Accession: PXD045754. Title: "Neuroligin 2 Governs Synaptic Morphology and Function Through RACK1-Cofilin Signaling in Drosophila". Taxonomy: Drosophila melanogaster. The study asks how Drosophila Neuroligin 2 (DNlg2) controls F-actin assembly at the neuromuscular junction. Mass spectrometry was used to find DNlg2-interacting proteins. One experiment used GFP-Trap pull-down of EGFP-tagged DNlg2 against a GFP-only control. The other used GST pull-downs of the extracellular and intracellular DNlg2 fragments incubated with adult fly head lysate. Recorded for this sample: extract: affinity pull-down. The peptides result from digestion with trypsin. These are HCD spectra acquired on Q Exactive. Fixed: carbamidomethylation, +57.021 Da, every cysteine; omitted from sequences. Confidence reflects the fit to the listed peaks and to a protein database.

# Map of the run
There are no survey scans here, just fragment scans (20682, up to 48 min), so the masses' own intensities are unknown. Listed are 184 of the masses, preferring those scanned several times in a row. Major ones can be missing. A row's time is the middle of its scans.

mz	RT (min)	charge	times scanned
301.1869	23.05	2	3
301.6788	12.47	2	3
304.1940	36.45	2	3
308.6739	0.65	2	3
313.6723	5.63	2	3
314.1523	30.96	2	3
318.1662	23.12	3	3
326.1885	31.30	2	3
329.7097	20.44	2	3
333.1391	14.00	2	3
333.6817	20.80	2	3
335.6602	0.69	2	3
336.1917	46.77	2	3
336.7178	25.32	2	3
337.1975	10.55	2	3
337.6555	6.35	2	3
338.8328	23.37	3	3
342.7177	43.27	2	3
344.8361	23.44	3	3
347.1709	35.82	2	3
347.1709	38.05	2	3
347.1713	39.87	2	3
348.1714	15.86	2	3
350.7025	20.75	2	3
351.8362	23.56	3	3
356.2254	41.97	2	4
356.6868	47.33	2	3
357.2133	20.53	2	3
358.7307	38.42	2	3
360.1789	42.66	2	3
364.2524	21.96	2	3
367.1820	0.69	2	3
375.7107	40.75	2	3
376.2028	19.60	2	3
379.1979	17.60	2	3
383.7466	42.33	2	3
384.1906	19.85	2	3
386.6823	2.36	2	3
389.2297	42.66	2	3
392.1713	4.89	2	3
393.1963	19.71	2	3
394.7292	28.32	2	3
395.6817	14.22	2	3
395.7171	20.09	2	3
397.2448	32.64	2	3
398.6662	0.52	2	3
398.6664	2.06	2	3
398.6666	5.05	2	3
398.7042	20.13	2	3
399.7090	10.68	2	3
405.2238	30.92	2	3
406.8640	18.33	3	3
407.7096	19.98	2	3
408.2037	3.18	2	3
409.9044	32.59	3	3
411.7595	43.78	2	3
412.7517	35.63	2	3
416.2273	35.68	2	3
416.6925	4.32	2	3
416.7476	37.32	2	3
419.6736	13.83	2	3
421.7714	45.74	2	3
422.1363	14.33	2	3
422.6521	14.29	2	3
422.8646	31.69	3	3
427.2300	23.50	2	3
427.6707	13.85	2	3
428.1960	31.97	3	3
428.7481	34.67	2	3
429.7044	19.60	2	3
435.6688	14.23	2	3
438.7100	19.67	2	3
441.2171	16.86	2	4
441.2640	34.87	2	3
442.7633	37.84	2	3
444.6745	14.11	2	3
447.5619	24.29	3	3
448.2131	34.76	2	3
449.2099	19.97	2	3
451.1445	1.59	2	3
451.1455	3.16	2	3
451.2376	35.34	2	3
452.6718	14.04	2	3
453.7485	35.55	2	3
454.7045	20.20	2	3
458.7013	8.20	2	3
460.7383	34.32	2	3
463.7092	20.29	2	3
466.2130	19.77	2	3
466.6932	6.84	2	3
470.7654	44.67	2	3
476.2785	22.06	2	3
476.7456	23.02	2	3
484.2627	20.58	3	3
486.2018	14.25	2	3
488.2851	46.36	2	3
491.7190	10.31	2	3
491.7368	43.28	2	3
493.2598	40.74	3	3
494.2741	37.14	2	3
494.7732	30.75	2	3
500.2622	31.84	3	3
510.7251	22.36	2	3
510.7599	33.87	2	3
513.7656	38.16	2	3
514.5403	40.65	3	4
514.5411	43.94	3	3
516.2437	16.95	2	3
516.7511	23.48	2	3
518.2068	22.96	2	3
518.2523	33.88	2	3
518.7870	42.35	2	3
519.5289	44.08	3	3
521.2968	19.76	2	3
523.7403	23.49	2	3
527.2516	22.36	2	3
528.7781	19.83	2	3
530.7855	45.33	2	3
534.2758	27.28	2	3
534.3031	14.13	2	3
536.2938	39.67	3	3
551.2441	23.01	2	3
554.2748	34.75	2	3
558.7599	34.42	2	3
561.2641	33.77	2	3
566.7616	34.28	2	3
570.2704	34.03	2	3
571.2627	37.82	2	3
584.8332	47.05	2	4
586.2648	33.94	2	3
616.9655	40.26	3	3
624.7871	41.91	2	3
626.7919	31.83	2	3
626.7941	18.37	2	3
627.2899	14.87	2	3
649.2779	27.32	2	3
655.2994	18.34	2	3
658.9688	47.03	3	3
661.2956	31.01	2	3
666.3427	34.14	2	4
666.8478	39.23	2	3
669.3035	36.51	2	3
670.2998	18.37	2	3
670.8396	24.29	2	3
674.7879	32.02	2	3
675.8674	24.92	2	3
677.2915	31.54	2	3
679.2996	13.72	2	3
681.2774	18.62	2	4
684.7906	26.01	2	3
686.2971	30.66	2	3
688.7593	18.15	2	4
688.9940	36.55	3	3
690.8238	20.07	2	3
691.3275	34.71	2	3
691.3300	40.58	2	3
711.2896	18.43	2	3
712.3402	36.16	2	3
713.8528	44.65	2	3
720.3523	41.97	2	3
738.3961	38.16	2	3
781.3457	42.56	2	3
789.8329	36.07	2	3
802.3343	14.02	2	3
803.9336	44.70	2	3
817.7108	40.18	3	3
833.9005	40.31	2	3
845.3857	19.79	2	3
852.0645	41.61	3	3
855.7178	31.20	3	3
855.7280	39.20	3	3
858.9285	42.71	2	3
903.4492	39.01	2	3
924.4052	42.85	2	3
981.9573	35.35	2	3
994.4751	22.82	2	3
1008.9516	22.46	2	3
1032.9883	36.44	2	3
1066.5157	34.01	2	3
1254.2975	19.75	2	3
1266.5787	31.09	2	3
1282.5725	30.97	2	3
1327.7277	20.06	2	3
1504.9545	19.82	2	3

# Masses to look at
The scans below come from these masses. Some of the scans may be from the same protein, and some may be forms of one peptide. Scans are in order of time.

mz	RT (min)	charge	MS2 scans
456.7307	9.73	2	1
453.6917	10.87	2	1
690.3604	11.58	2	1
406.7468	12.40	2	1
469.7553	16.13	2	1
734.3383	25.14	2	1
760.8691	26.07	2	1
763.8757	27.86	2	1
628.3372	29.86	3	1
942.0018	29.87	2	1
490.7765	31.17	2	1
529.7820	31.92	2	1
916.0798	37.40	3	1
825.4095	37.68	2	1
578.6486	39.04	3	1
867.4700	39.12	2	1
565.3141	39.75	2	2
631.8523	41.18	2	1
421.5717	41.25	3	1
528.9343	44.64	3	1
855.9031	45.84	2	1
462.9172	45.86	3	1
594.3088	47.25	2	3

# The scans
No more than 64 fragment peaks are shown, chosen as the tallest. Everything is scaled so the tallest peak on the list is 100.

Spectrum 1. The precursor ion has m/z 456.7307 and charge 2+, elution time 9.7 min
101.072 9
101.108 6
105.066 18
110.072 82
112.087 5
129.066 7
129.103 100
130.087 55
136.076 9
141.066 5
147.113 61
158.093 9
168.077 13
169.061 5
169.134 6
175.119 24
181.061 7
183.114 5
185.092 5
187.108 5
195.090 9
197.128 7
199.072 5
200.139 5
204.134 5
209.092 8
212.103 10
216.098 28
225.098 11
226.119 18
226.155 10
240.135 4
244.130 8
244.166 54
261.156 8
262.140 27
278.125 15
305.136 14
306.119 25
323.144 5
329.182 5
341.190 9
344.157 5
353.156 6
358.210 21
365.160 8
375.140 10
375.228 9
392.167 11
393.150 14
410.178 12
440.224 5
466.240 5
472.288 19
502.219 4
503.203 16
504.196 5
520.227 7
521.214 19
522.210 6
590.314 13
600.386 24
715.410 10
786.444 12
Match: QGHSQLDK
Chance of being right: 0.99
Also possible: none
Protein: Karst, isoform E (kst, A8JNJ6)
What each peak is:
101.072 a1
101.108 imm(K)
110.072 imm(H)
129.103 y1-H2O
130.087 y1-NH3
147.113 y1
158.093 a2
168.077 b2-H2O
169.061 b2-NH3
216.098 internal SQ
225.098 internal HS
244.130 y2-H2O
262.140 y2
305.136 b3-H2O
306.119 b3-NH3
323.144 b3
329.182 internal SQL
353.156 internal HSQ
375.228 y3
392.167 b4-H2O
393.150 b4-NH3
410.178 b4
466.240 internal HSQL
520.227 b5-H2O
521.214 b5-NH3
590.314 y5

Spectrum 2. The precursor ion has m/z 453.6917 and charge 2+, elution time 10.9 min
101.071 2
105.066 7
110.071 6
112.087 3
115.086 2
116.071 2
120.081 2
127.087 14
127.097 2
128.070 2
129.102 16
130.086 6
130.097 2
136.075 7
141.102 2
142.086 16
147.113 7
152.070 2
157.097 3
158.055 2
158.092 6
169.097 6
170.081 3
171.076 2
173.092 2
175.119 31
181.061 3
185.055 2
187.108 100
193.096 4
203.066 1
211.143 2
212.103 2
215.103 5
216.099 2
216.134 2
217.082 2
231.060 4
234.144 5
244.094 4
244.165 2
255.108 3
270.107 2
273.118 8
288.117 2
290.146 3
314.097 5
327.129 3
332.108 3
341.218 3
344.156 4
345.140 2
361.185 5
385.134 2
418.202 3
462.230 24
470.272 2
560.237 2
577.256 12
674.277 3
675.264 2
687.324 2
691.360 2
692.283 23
Match: DVDDTADR
Chance of being right: 0.99
Also possible: none
Protein: Karst, isoform E (kst, A8JNJ6)
What each peak is:
112.087 imm(R-NH3)
158.092 y1-NH3
173.092 internal TA
175.119 y1
187.108 a2
203.066 internal DD-CO
215.103 b2
217.082 internal DT
231.060 internal DD
270.107 internal DTA-H2O
273.118 y2-NH3
288.117 internal DTA
290.146 y2
314.097 internal DDT-H2O
332.108 internal DDT
344.156 y3-NH3
361.185 y3
462.230 y4
577.256 y5
674.277 y6-H2O
675.264 y6-NH3
692.283 y6

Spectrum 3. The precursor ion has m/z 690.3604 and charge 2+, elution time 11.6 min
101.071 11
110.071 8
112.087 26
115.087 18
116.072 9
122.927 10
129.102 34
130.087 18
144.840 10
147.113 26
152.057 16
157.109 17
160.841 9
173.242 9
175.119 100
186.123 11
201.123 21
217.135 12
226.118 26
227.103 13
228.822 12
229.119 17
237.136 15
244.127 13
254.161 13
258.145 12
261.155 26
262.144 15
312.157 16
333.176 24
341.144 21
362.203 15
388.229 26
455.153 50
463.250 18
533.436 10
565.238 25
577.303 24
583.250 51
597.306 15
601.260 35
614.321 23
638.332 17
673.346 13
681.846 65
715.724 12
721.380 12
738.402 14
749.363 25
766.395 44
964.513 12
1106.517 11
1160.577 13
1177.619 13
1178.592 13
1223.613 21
Match: RPQQQQPENVR
Chance of being right: 0.99
Also possible: none
Protein: a variant or close relative of Karst, isoform E (kst, A8JNJ6)
What each peak is:
101.071 imm(Q)
112.087 imm(R-NH3)
157.109 y1-H2O
175.119 y1
237.136 b2-NH3
254.161 b2
341.144 internal PEN
388.229 y3
597.306 y5-NH3
614.321 y5
638.332 b5
681.846 prec-NH3++
738.402 a6
749.363 b6-NH3
766.395 b6
1106.517 b9
1223.613 y10

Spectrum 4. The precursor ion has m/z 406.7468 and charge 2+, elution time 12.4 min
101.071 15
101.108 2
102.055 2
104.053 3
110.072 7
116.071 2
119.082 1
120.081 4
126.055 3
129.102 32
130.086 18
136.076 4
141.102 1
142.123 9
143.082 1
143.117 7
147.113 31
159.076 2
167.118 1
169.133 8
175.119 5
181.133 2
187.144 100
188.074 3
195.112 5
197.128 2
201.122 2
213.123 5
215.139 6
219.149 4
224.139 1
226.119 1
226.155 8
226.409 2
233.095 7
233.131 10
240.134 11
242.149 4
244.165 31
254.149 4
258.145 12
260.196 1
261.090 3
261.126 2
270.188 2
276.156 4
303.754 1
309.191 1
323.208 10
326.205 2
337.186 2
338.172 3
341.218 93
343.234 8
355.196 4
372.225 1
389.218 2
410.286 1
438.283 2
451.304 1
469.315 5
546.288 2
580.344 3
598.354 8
Match: TIEKPPK
Chance of being right: 0.99
Also possible: none
Protein: Karst, isoform E (kst, A8JNJ6)
What each peak is:
101.108 imm(K)
102.055 imm(E)
129.102 y1-H2O
130.086 y1-NH3
147.113 y1
167.118 internal PP-CO
187.144 a2
195.112 internal PP
197.128 b2-H2O
215.139 b2
226.155 y2-H2O
240.134 internal EK-H2O
244.165 y2
258.145 internal EK
323.208 y3-H2O
337.186 internal EKP-H2O
341.218 y3
355.196 internal EKP
451.304 y4-H2O
469.315 y4
580.344 y5-H2O
598.354 y5

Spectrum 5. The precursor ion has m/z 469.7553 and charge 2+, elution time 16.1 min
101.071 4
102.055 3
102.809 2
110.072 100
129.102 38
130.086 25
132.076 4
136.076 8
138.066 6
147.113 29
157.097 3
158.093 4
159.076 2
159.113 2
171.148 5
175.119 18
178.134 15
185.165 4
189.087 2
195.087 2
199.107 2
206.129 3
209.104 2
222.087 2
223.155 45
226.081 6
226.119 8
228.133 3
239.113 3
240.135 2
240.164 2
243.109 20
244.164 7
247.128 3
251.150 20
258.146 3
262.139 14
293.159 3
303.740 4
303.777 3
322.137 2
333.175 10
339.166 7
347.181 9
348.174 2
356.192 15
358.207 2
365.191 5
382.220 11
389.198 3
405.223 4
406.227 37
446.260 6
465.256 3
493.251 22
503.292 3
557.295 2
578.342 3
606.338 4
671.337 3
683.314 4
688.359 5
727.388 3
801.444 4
Match: HINQLADK
Chance of being right: 0.99
Also possible: none
Protein: Karst, isoform E (kst, A8JNJ6)
What each peak is:
101.071 imm(Q)
110.072 imm(H)
129.102 y1-H2O
130.086 y1-NH3
147.113 y1
223.155 a2
228.133 internal IN
243.109 internal NQ
247.128 b4++
251.150 b2
262.139 y2
333.175 y3
347.181 b3-H2O
356.192 internal INQ
365.191 b3
446.260 y4
465.256 a4
493.251 b4
557.295 y5-NH3
578.342 a5
606.338 b5
671.337 y6-NH3
688.359 y6
801.444 y7

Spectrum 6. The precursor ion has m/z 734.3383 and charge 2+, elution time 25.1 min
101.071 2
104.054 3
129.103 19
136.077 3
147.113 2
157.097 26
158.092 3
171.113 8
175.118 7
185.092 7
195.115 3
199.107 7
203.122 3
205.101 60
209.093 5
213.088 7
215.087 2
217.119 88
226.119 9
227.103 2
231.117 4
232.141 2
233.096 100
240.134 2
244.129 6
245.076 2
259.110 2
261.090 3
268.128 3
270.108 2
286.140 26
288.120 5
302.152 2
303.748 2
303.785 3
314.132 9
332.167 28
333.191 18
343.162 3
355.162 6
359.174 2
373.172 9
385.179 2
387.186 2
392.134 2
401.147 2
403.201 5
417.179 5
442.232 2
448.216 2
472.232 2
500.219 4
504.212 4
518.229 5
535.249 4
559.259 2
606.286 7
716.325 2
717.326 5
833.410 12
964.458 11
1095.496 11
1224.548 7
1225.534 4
Match: DKEMMVQASDTGR
Chance of being right: 0.90
Also possible: none
Protein: Karst, isoform E (kst, A8JNJ6)
What each peak is:
101.071 imm(Q)
104.054 imm(M)
158.092 y1-NH3
175.118 y1
226.119 b2-H2O
227.103 b2-NH3
232.141 y2
244.129 b2
333.191 y3
355.162 b3-H2O
359.174 internal MVQ
373.172 b3
392.134 internal EMM
448.216 y4
504.212 b4
518.229 y5-NH3
535.249 y5
606.286 y6
716.325 y7-H2O
717.326 y7-NH3
833.410 y8
964.458 y9
1095.496 y10
1224.548 y11

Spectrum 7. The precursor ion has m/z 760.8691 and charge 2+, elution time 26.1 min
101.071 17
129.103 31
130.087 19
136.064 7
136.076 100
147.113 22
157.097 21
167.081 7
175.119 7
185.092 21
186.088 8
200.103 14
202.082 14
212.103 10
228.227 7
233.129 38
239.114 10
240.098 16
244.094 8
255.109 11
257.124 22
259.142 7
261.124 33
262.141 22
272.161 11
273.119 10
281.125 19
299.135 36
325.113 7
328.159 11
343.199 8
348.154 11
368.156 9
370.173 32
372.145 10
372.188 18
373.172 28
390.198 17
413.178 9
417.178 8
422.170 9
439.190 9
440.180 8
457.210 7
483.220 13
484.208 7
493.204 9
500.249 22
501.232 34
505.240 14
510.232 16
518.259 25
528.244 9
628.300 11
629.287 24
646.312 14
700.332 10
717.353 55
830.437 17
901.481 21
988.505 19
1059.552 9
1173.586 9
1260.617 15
Match: YPSNASAIAQQQDK
Chance of being right: 0.99
Also possible: none
Protein: Karst, isoform E (kst, A8JNJ6)
What each peak is:
101.071 imm(Q)
129.103 y1-H2O
130.087 y1-NH3
136.076 imm(Y)
147.113 y1
157.097 internal PS-CO
167.081 internal PS-H2O
185.092 internal PS
186.088 internal NA
200.103 internal AQ
202.082 internal SN
233.129 a2
244.094 internal QD
255.109 internal SNA-H2O
257.124 internal QQ
261.124 b2
262.141 y2
272.161 internal SAI
273.119 internal SNA
281.125 internal PSN-H2O
299.135 internal PSN
328.159 internal AQQ
343.199 internal ASAI
348.154 b3
370.173 internal PSNA
372.188 y3-H2O
373.172 y3-NH3
390.198 y3
500.249 y4-H2O
501.232 y4-NH3
518.259 y4
528.244 internal PSNASA
628.300 y5-H2O
629.287 y5-NH3
646.312 y5
700.332 y6-NH3
717.353 y6
830.437 y7
901.481 y8
988.505 y9
1059.552 y10
1173.586 y11
1260.617 y12

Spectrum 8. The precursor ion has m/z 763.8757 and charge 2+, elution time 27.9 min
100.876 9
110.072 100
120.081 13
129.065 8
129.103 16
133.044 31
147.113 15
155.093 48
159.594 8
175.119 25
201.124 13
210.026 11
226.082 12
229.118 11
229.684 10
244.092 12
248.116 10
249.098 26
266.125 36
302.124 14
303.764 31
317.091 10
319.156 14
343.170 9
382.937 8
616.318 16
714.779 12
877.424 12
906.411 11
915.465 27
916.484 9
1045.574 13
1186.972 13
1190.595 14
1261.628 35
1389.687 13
Match: HQAFQAEVAANQGR
Chance of being right: 0.90
Also possible: none
Protein: Karst, isoform E (kst, A8JNJ6)
What each peak is:
110.072 imm(H)
120.081 imm(F)
175.119 y1
201.124 internal EV-CO
229.118 internal EV
248.116 b2-H2O
249.098 b2-NH3
266.125 b2
343.170 y3-NH3
616.318 y6
915.465 y9
1190.595 y11
1261.628 y12
1389.687 y13

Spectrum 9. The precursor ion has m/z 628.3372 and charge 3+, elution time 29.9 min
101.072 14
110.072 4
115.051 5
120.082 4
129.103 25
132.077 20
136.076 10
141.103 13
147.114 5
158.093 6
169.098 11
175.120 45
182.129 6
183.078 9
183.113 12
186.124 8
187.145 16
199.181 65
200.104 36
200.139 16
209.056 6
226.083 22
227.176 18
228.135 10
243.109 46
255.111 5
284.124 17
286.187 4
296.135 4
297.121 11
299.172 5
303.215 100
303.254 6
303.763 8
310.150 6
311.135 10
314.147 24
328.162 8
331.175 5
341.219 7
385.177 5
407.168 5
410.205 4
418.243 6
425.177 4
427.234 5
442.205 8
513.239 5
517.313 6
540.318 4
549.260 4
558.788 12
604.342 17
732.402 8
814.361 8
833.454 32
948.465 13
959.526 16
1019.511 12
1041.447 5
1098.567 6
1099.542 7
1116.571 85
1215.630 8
Match: LINQAQVPADTQSVDKR
Chance of being right: 0.99
Also possible: none
Protein: Karst, isoform E (kst, A8JNJ6)
What each peak is:
101.072 imm(Q)
141.103 internal PA-CO
158.093 y1-NH3
169.098 internal PA
175.120 y1
199.181 a2
200.104 internal QA
200.139 internal IN-CO
227.176 b2
228.135 internal IN
243.109 internal NQ
284.124 internal PAD
286.187 y2-NH3
299.172 internal AQV
303.215 y2
314.147 internal NQA
328.162 internal QAQ
341.219 b3
418.243 y3
427.234 internal INQA
442.205 internal NQAQ
517.313 y4
540.318 b5
558.788 y10++
604.342 y5
732.402 y6
833.454 y7
948.465 y8
1019.511 y9
1098.567 y10-H2O
1099.542 y10-NH3
1116.571 y10
1215.630 y11

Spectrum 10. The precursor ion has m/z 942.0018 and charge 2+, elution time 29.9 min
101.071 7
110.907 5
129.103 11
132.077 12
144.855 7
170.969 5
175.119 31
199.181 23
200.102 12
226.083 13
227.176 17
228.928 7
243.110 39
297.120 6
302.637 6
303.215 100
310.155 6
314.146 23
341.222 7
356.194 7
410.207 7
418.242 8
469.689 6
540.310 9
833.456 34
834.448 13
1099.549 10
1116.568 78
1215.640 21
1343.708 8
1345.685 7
Same neutral mass as scan 9, in a different charge state and at about the same time. Shared peaks include that scan's b3, b5, y1, y2, y3, y7, y10 and y11.
Match: LINQAQVPADTQSVDKR
Chance of being right: 0.99
Also possible: none
Protein: Karst, isoform E (kst, A8JNJ6)
What each peak is:
101.071 imm(Q)
175.119 y1
199.181 a2
200.102 internal QA
227.176 b2
243.110 internal NQ
303.215 y2
314.146 internal NQA
341.222 b3
356.194 internal INQ
418.242 y3
540.310 b5
833.456 y7
1099.549 y10-NH3
1116.568 y10
1215.640 y11
1343.708 y12

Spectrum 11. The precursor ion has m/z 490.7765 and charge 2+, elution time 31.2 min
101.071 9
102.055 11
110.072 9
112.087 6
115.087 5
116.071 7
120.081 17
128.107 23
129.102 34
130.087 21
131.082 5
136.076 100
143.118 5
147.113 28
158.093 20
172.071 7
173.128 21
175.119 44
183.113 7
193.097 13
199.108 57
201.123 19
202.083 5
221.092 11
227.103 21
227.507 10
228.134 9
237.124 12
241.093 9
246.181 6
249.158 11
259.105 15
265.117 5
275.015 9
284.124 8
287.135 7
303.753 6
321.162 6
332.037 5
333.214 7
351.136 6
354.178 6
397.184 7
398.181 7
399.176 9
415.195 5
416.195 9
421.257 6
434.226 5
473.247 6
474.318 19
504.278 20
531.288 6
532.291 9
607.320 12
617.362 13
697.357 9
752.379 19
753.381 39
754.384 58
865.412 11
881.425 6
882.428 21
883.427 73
Match: VTYLGNSVK
Chance of being right: 0.99
Also possible: none
Protein: Karst, isoform E (kst, A8JNJ6)
What each peak is:
129.102 y1-H2O
130.087 y1-NH3
136.076 imm(Y)
147.113 y1
173.128 a2
183.113 b2-H2O
201.123 b2
241.093 internal GNS-H2O
246.181 y2
259.105 internal GNS
333.214 y3
504.278 y5
617.362 y6

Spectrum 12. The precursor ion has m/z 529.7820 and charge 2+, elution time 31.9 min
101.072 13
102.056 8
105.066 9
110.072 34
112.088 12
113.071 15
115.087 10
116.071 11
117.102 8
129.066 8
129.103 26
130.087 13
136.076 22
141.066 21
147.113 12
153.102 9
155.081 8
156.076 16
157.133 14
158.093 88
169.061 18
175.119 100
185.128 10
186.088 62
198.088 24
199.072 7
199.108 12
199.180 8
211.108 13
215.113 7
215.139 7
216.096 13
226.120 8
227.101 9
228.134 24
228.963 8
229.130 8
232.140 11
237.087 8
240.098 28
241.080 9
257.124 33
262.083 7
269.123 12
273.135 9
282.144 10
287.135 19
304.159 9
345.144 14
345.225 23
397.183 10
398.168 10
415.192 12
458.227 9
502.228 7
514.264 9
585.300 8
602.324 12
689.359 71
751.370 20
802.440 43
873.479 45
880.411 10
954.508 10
Match: NAALSQELGR
Chance of being right: 0.99
Also possible: none
Protein: Karst, isoform E (kst, A8JNJ6)
What each peak is:
101.072 imm(Q)
102.056 imm(E)
112.088 imm(R-NH3)
157.133 internal AL-CO
158.093 a2
169.061 b2-NH3
175.119 y1
185.128 internal AL
186.088 b2
198.088 internal SQ-H2O
215.113 y2-NH3
216.096 internal SQ
229.130 a3
232.140 y2
240.098 b3-NH3
257.124 b3
345.225 y3
458.227 internal LSQE
585.300 b6
602.324 y5
689.359 y6
802.440 y7
873.479 y8

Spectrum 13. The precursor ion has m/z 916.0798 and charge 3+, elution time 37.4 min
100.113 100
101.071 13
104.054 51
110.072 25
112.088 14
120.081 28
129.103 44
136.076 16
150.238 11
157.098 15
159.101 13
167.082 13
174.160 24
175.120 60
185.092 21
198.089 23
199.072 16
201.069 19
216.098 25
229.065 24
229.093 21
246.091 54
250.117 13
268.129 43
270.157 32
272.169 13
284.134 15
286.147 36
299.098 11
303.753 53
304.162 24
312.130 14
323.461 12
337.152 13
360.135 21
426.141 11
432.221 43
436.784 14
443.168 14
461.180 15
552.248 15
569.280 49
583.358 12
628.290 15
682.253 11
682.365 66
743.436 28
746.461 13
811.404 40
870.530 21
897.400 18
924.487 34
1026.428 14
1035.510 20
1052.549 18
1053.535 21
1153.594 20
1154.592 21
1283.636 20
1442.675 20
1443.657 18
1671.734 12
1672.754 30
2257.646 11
Match: MNNTQSPSTINDCETQLELHQER as its M+1 isotope
Chance of being right: 0.98
Also possible: none
Protein: Karst, isoform E (kst, A8JNJ6)
What each peak is:
101.071 imm(Q)
104.054 imm(M)
110.072 imm(H)
112.088 imm(R-NH3)
157.098 internal SP-CO
167.082 internal SP-H2O
175.120 y1
185.092 internal SP
198.089 internal NT-H2O
216.098 internal NT
229.065 b2-NH3
229.093 internal NN
246.091 b2
286.147 y2-H2O
304.162 y2
360.135 b3
432.221 y3
443.168 b4-H2O
461.180 b4
552.248 y4-NH3
569.280 y4
628.290 internal PSTIND
682.365 y5
811.404 y6
924.487 y7
1035.510 y8-NH3
1052.549 y8
1153.594 y9
1154.592 y9 M+1
1442.675 y11
1671.734 y13

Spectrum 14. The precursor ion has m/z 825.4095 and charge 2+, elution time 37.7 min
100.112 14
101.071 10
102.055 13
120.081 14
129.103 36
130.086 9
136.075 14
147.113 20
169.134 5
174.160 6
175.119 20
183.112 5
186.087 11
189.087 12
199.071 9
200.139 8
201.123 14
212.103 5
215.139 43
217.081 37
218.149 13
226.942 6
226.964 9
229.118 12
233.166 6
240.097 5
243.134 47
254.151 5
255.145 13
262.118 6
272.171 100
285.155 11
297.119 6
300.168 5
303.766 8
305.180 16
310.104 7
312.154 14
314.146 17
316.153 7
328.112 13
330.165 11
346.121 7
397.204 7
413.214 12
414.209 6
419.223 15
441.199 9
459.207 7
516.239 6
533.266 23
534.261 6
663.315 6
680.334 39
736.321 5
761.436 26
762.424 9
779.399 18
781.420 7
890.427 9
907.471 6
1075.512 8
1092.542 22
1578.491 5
Match: IESEVGQQVFNNSAK
Chance of being right: 0.99
Also possible: none
Protein: Karst, isoform E (kst, A8JNJ6)
What each peak is:
101.071 imm(Q)
102.055 imm(E)
120.081 imm(F)
129.103 y1-H2O
130.086 y1-NH3
147.113 y1
186.087 internal GQ
189.087 internal ES-CO
199.071 internal ES-H2O
200.139 y2-H2O
201.123 y2-NH3
215.139 a2
217.081 internal ES
218.149 y2
229.118 internal EV
243.134 b2
262.118 internal FN
285.155 internal VGQ
305.180 y3
312.154 b3-H2O
314.146 internal GQQ
328.112 internal ESE-H2O
330.165 b3
346.121 internal ESE
413.214 internal VGQQ
419.223 y4
441.199 b4-H2O
459.207 b4
516.239 y5-NH3
533.266 y5
680.334 y6
779.399 y7
890.427 y8-NH3
1075.512 y10-NH3
1092.542 y10

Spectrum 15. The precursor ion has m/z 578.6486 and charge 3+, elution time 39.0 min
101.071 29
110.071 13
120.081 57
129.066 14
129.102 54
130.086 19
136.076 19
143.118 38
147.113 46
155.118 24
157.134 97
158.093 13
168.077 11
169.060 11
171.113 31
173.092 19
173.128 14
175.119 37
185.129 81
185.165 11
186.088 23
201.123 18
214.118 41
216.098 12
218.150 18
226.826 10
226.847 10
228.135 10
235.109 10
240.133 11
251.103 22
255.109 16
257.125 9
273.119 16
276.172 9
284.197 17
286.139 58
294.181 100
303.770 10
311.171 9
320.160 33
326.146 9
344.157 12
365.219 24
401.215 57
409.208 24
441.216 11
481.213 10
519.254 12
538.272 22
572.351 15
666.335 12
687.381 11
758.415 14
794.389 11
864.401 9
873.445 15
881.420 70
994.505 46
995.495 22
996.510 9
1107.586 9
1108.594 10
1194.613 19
Match: ALVAGQSLISQQHPER
Chance of being right: 0.99
Also possible: none
Protein: Karst, isoform E (kst, A8JNJ6)
What each peak is:
101.071 imm(Q)
110.071 imm(H)
157.134 a2
158.093 y1-NH3
175.119 y1
185.129 b2
228.135 internal VAG
255.109 internal GQS-H2O
257.125 internal AGQ
273.119 internal GQS
284.197 b3
326.146 internal SQQ-H2O
344.157 internal SQQ
401.215 y3
441.216 y7++
481.213 internal SQQH
538.272 y4
666.335 y5
794.389 y6
864.401 y7-NH3
881.420 y7
994.505 y8
1107.586 y9
1108.594 y9 M+1
1194.613 y10

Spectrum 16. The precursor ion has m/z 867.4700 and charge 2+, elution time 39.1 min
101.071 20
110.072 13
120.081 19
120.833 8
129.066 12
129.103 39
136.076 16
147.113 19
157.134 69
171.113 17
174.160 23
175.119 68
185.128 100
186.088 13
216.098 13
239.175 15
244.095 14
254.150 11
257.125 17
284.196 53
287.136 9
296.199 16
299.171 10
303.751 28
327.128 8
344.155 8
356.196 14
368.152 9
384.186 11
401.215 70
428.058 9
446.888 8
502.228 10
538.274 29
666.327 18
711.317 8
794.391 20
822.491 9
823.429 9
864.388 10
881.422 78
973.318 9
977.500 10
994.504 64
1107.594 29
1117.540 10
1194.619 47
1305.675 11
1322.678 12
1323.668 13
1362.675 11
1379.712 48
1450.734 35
Same neutral mass as scan 15, in a different charge state and at about the same time. Shared peaks include that scan's y3, y4, y5, y6, y7, y8, y9 and y10.
Match: ALVAGQSLISQQHPER
Chance of being right: 0.99
Also possible: none
Protein: Karst, isoform E (kst, A8JNJ6)
What each peak is:
101.071 imm(Q)
110.072 imm(H)
129.066 internal AG
157.134 a2
171.113 internal VA
175.119 y1
185.128 b2
186.088 internal GQ
216.098 internal QS
257.125 internal QQ
284.196 b3
287.136 y2-NH3
344.155 internal SQQ
356.196 internal VAGQ
384.186 y3-NH3
401.215 y3
538.274 y4
666.327 y5
794.391 y6
823.429 y15-NH3++
864.388 y7-NH3
881.422 y7
994.504 y8
1107.594 y9
1194.619 y10
1322.678 y11
1362.675 y12-NH3
1379.712 y12
1450.734 y13

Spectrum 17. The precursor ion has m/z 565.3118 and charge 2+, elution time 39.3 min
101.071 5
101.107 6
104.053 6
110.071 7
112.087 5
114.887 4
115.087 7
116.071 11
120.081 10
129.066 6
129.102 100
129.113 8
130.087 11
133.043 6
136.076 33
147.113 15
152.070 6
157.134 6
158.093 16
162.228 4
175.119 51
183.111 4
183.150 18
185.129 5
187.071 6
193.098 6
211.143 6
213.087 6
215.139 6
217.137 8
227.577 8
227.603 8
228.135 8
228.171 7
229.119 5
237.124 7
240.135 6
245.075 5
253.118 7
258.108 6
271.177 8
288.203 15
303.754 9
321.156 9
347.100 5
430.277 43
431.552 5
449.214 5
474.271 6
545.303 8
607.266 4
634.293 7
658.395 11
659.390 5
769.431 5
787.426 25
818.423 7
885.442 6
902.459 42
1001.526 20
Match: KVDELDAALR
Chance of being right: 0.99
Also possible: none
Protein: a variant or close relative of Karst, isoform E (kst, A8JNJ6)
What each peak is:
101.107 a1
112.087 imm(R-NH3)
129.113 imm(R)
158.093 y1-NH3
175.119 y1
211.143 b2-NH3
228.171 b2
258.108 internal DAA
271.177 y2-NH3
288.203 y2
430.277 y4
545.303 y5
658.395 y6
787.426 y7
902.459 y8
1001.526 y9

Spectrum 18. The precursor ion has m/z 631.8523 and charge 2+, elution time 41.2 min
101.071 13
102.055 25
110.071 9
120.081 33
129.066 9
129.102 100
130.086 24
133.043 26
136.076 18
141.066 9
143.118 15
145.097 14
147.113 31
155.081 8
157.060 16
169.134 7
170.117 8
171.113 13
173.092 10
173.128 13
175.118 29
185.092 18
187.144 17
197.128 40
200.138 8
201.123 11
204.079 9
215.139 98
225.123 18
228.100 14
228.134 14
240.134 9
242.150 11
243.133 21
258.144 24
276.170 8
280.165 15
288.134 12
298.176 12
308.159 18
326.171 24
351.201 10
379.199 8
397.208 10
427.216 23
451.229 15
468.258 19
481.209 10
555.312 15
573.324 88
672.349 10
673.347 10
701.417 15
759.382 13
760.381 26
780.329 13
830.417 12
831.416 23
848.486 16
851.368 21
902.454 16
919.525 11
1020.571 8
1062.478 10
Match: ELTAFKPSIEK
Chance of being right: 0.99
Also possible: none
Protein: Karst, isoform E (kst, A8JNJ6)
What each peak is:
102.055 a1
120.081 imm(F)
129.102 y1-H2O
130.086 y1-NH3
147.113 y1
215.139 a2
225.123 b2-H2O
243.133 b2
258.144 y2-H2O
280.165 internal PSI-H2O
298.176 internal PSI
326.171 b3-H2O
397.208 b4-H2O
427.216 internal PSIE
555.312 y5-H2O
573.324 y5
701.417 y6
848.486 y7
919.525 y8
1020.571 y9

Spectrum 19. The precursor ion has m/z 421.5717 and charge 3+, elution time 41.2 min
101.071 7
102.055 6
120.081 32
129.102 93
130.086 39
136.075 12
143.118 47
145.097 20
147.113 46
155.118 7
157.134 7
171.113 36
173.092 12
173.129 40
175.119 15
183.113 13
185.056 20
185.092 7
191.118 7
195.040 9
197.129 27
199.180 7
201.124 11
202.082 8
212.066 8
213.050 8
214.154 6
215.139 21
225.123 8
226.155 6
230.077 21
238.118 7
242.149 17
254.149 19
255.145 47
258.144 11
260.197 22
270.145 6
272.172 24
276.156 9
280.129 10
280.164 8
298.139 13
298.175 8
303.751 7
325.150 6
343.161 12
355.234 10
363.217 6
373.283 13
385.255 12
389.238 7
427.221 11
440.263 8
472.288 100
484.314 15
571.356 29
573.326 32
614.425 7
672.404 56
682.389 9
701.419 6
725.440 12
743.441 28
Same neutral mass as scan 18, in a different charge state and at about the same time. Shared peaks include scan 18's y1, y5 and y6.
Match: ELTAFKPSIEK
Chance of being right: 0.99
Also possible: none
Protein: Karst, isoform E (kst, A8JNJ6)
What each peak is:
102.055 a1
120.081 imm(F)
129.102 y1-H2O
130.086 y1-NH3
147.113 y1
215.139 a2
225.123 b2-H2O
258.144 y2-H2O
276.156 y2
389.238 y3
573.326 y5
701.419 y6
Apparently also in the isolation window: VATVSLPR, 2+, precursor 421.76. Ions: b2 171.113, y1 175.119, y2 272.172, y3 385.255, y4 472.288, y5 571.356, y6 672.404, y7 743.441

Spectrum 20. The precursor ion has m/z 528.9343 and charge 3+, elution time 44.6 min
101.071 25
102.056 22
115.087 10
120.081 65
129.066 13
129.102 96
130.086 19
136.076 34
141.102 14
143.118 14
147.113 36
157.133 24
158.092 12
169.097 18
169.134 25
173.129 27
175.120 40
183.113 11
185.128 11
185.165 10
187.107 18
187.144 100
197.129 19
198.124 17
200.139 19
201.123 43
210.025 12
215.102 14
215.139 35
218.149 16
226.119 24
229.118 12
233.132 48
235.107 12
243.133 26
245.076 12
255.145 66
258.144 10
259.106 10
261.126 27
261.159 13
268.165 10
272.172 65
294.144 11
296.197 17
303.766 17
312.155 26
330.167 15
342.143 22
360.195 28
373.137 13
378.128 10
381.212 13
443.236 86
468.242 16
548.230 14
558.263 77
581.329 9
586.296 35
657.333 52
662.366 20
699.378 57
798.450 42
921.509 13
Match: LESIGAEDIVDGNPR
Chance of being right: 0.99
Also possible: none
Protein: Karst, isoform E (kst, A8JNJ6)
What each peak is:
102.056 imm(E)
158.092 y1-NH3
175.120 y1
215.139 a2
243.133 b2
255.145 y2-NH3
258.144 internal SIG
272.172 y2
312.155 b3-H2O
330.167 b3
373.137 internal GAED
443.236 y4
558.263 y5
657.333 y6

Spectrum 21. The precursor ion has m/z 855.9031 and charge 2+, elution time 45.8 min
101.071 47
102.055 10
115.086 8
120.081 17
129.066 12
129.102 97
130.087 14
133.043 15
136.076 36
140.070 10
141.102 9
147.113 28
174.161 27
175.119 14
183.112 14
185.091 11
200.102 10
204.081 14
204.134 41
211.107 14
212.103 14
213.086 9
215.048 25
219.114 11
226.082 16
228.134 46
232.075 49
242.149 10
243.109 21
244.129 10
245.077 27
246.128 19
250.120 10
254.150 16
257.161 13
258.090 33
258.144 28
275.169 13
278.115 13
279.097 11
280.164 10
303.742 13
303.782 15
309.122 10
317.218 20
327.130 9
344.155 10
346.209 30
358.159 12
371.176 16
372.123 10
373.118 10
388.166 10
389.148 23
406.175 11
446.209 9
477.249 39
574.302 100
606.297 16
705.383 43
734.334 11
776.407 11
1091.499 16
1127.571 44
Match: INQTYDELQEMAQK
Chance of being right: 0.99
Also possible: none
Protein: Karst, isoform E (kst, A8JNJ6)
What each peak is:
101.071 imm(Q)
102.055 imm(E)
129.102 y1-H2O
130.087 y1-NH3
136.076 imm(Y)
147.113 y1
211.107 b2-NH3
228.134 b2
257.161 y2-H2O
258.144 y2-NH3
275.169 y2
344.155 internal NQT
346.209 y3
358.159 internal DEL
389.148 internal QEM
477.249 y4
606.297 y5
1091.499 y9

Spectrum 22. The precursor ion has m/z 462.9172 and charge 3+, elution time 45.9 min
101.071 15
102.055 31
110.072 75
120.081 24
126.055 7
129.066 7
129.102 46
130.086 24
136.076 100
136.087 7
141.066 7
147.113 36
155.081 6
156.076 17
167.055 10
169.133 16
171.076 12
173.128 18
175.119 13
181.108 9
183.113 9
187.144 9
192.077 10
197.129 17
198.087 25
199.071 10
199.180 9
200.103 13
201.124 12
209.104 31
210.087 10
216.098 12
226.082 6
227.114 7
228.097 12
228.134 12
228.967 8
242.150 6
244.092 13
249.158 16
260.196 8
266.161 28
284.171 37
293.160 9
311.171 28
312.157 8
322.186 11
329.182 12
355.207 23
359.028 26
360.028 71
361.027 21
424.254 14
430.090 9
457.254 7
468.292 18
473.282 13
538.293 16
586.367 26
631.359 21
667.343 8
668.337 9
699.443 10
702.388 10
Match: QSILNEAYLAHK
Chance of being right: 0.99
Also possible: none
Protein: Karst, isoform E (kst, A8JNJ6)
What each peak is:
101.071 a1
102.055 imm(E)
110.072 imm(H)
129.102 y1-H2O
130.086 y1-NH3
136.076 imm(Y)
147.113 y1
173.128 internal SI-CO
181.108 internal AH-CO
183.113 internal SI-H2O
198.087 b2-H2O
199.071 b2-NH3
201.124 internal SI
209.104 internal AH
216.098 b2
226.082 internal NE-H2O
228.134 internal LN
244.092 internal NE
266.161 y2-H2O
284.171 y2
311.171 b3-H2O
312.157 b3-NH3
322.186 internal LAH
329.182 b3
355.207 y3
424.254 b4-H2O
468.292 y4
538.293 b5-H2O
631.359 y5
667.343 b6-H2O
702.388 y6

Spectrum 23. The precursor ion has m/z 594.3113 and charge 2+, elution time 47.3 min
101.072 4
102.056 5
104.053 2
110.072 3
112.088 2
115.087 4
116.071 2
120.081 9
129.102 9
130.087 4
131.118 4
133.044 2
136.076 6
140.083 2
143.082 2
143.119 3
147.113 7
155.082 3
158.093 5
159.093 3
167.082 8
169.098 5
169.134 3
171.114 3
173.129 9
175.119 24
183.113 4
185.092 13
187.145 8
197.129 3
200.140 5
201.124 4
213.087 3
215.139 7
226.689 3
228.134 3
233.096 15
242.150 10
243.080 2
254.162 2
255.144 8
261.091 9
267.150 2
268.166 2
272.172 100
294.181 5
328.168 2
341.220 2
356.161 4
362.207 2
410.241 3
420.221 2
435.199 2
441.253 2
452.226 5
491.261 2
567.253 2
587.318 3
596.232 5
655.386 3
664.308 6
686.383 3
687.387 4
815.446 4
Match: EMIQVLSDPR
Chance of being right: 0.98
Also possible: none
Protein: Karst, isoform E (kst, A8JNJ6)
What each peak is:
101.072 imm(Q)
102.056 a1
104.053 imm(M)
112.088 imm(R-NH3)
158.093 y1-NH3
173.129 internal LS-CO
175.119 y1
183.113 internal LS-H2O
185.092 internal DP-CO
200.140 internal QV-CO
201.124 internal LS
213.087 internal DP
228.134 internal QV
233.096 a2
242.150 internal IQ
243.080 b2-H2O
254.162 y2-H2O
255.144 y2-NH3
261.091 b2
272.172 y2
341.220 internal IQV
356.161 b3-H2O
587.318 y5
686.383 y6

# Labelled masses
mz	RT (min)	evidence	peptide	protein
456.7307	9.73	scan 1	QGHSQLDK	kst
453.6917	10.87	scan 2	DVDDTADR	kst
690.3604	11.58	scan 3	RPQQQQPENVR	a variant or close relative of kst
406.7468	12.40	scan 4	TIEKPPK	kst
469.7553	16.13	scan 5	HINQLADK	kst
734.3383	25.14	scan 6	DKEMMVQASDTGR	kst
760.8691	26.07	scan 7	YPSNASAIAQQQDK	kst
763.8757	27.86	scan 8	HQAFQAEVAANQGR	kst
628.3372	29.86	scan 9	LINQAQVPADTQSVDKR	kst
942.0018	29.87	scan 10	LINQAQVPADTQSVDKR	kst
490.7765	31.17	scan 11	VTYLGNSVK	kst
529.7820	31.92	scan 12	NAALSQELGR	kst
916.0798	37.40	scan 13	MNNTQSPSTINDCETQLELHQER as its M+1 isotope	kst
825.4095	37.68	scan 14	IESEVGQQVFNNSAK	kst
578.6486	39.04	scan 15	ALVAGQSLISQQHPER	kst
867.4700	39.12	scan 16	ALVAGQSLISQQHPER	kst
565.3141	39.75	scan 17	KVDELDAALR	a variant or close relative of kst
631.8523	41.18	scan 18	ELTAFKPSIEK	kst
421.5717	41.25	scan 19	ELTAFKPSIEK	kst
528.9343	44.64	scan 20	LESIGAEDIVDGNPR	kst
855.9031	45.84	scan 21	INQTYDELQEMAQK	kst
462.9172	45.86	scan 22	QSILNEAYLAHK	kst
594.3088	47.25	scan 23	EMIQVLSDPR	kst

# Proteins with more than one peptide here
- Scans 1, 2, 3, 4, 5, 6, 7, 8, 9, 10, 11, 12, 13, 14, 15, 16, 17, 18, 19, 20, 21, 22 and 23: 20 peptides of Karst, isoform E (kst, A8JNJ6) or of its close relatives.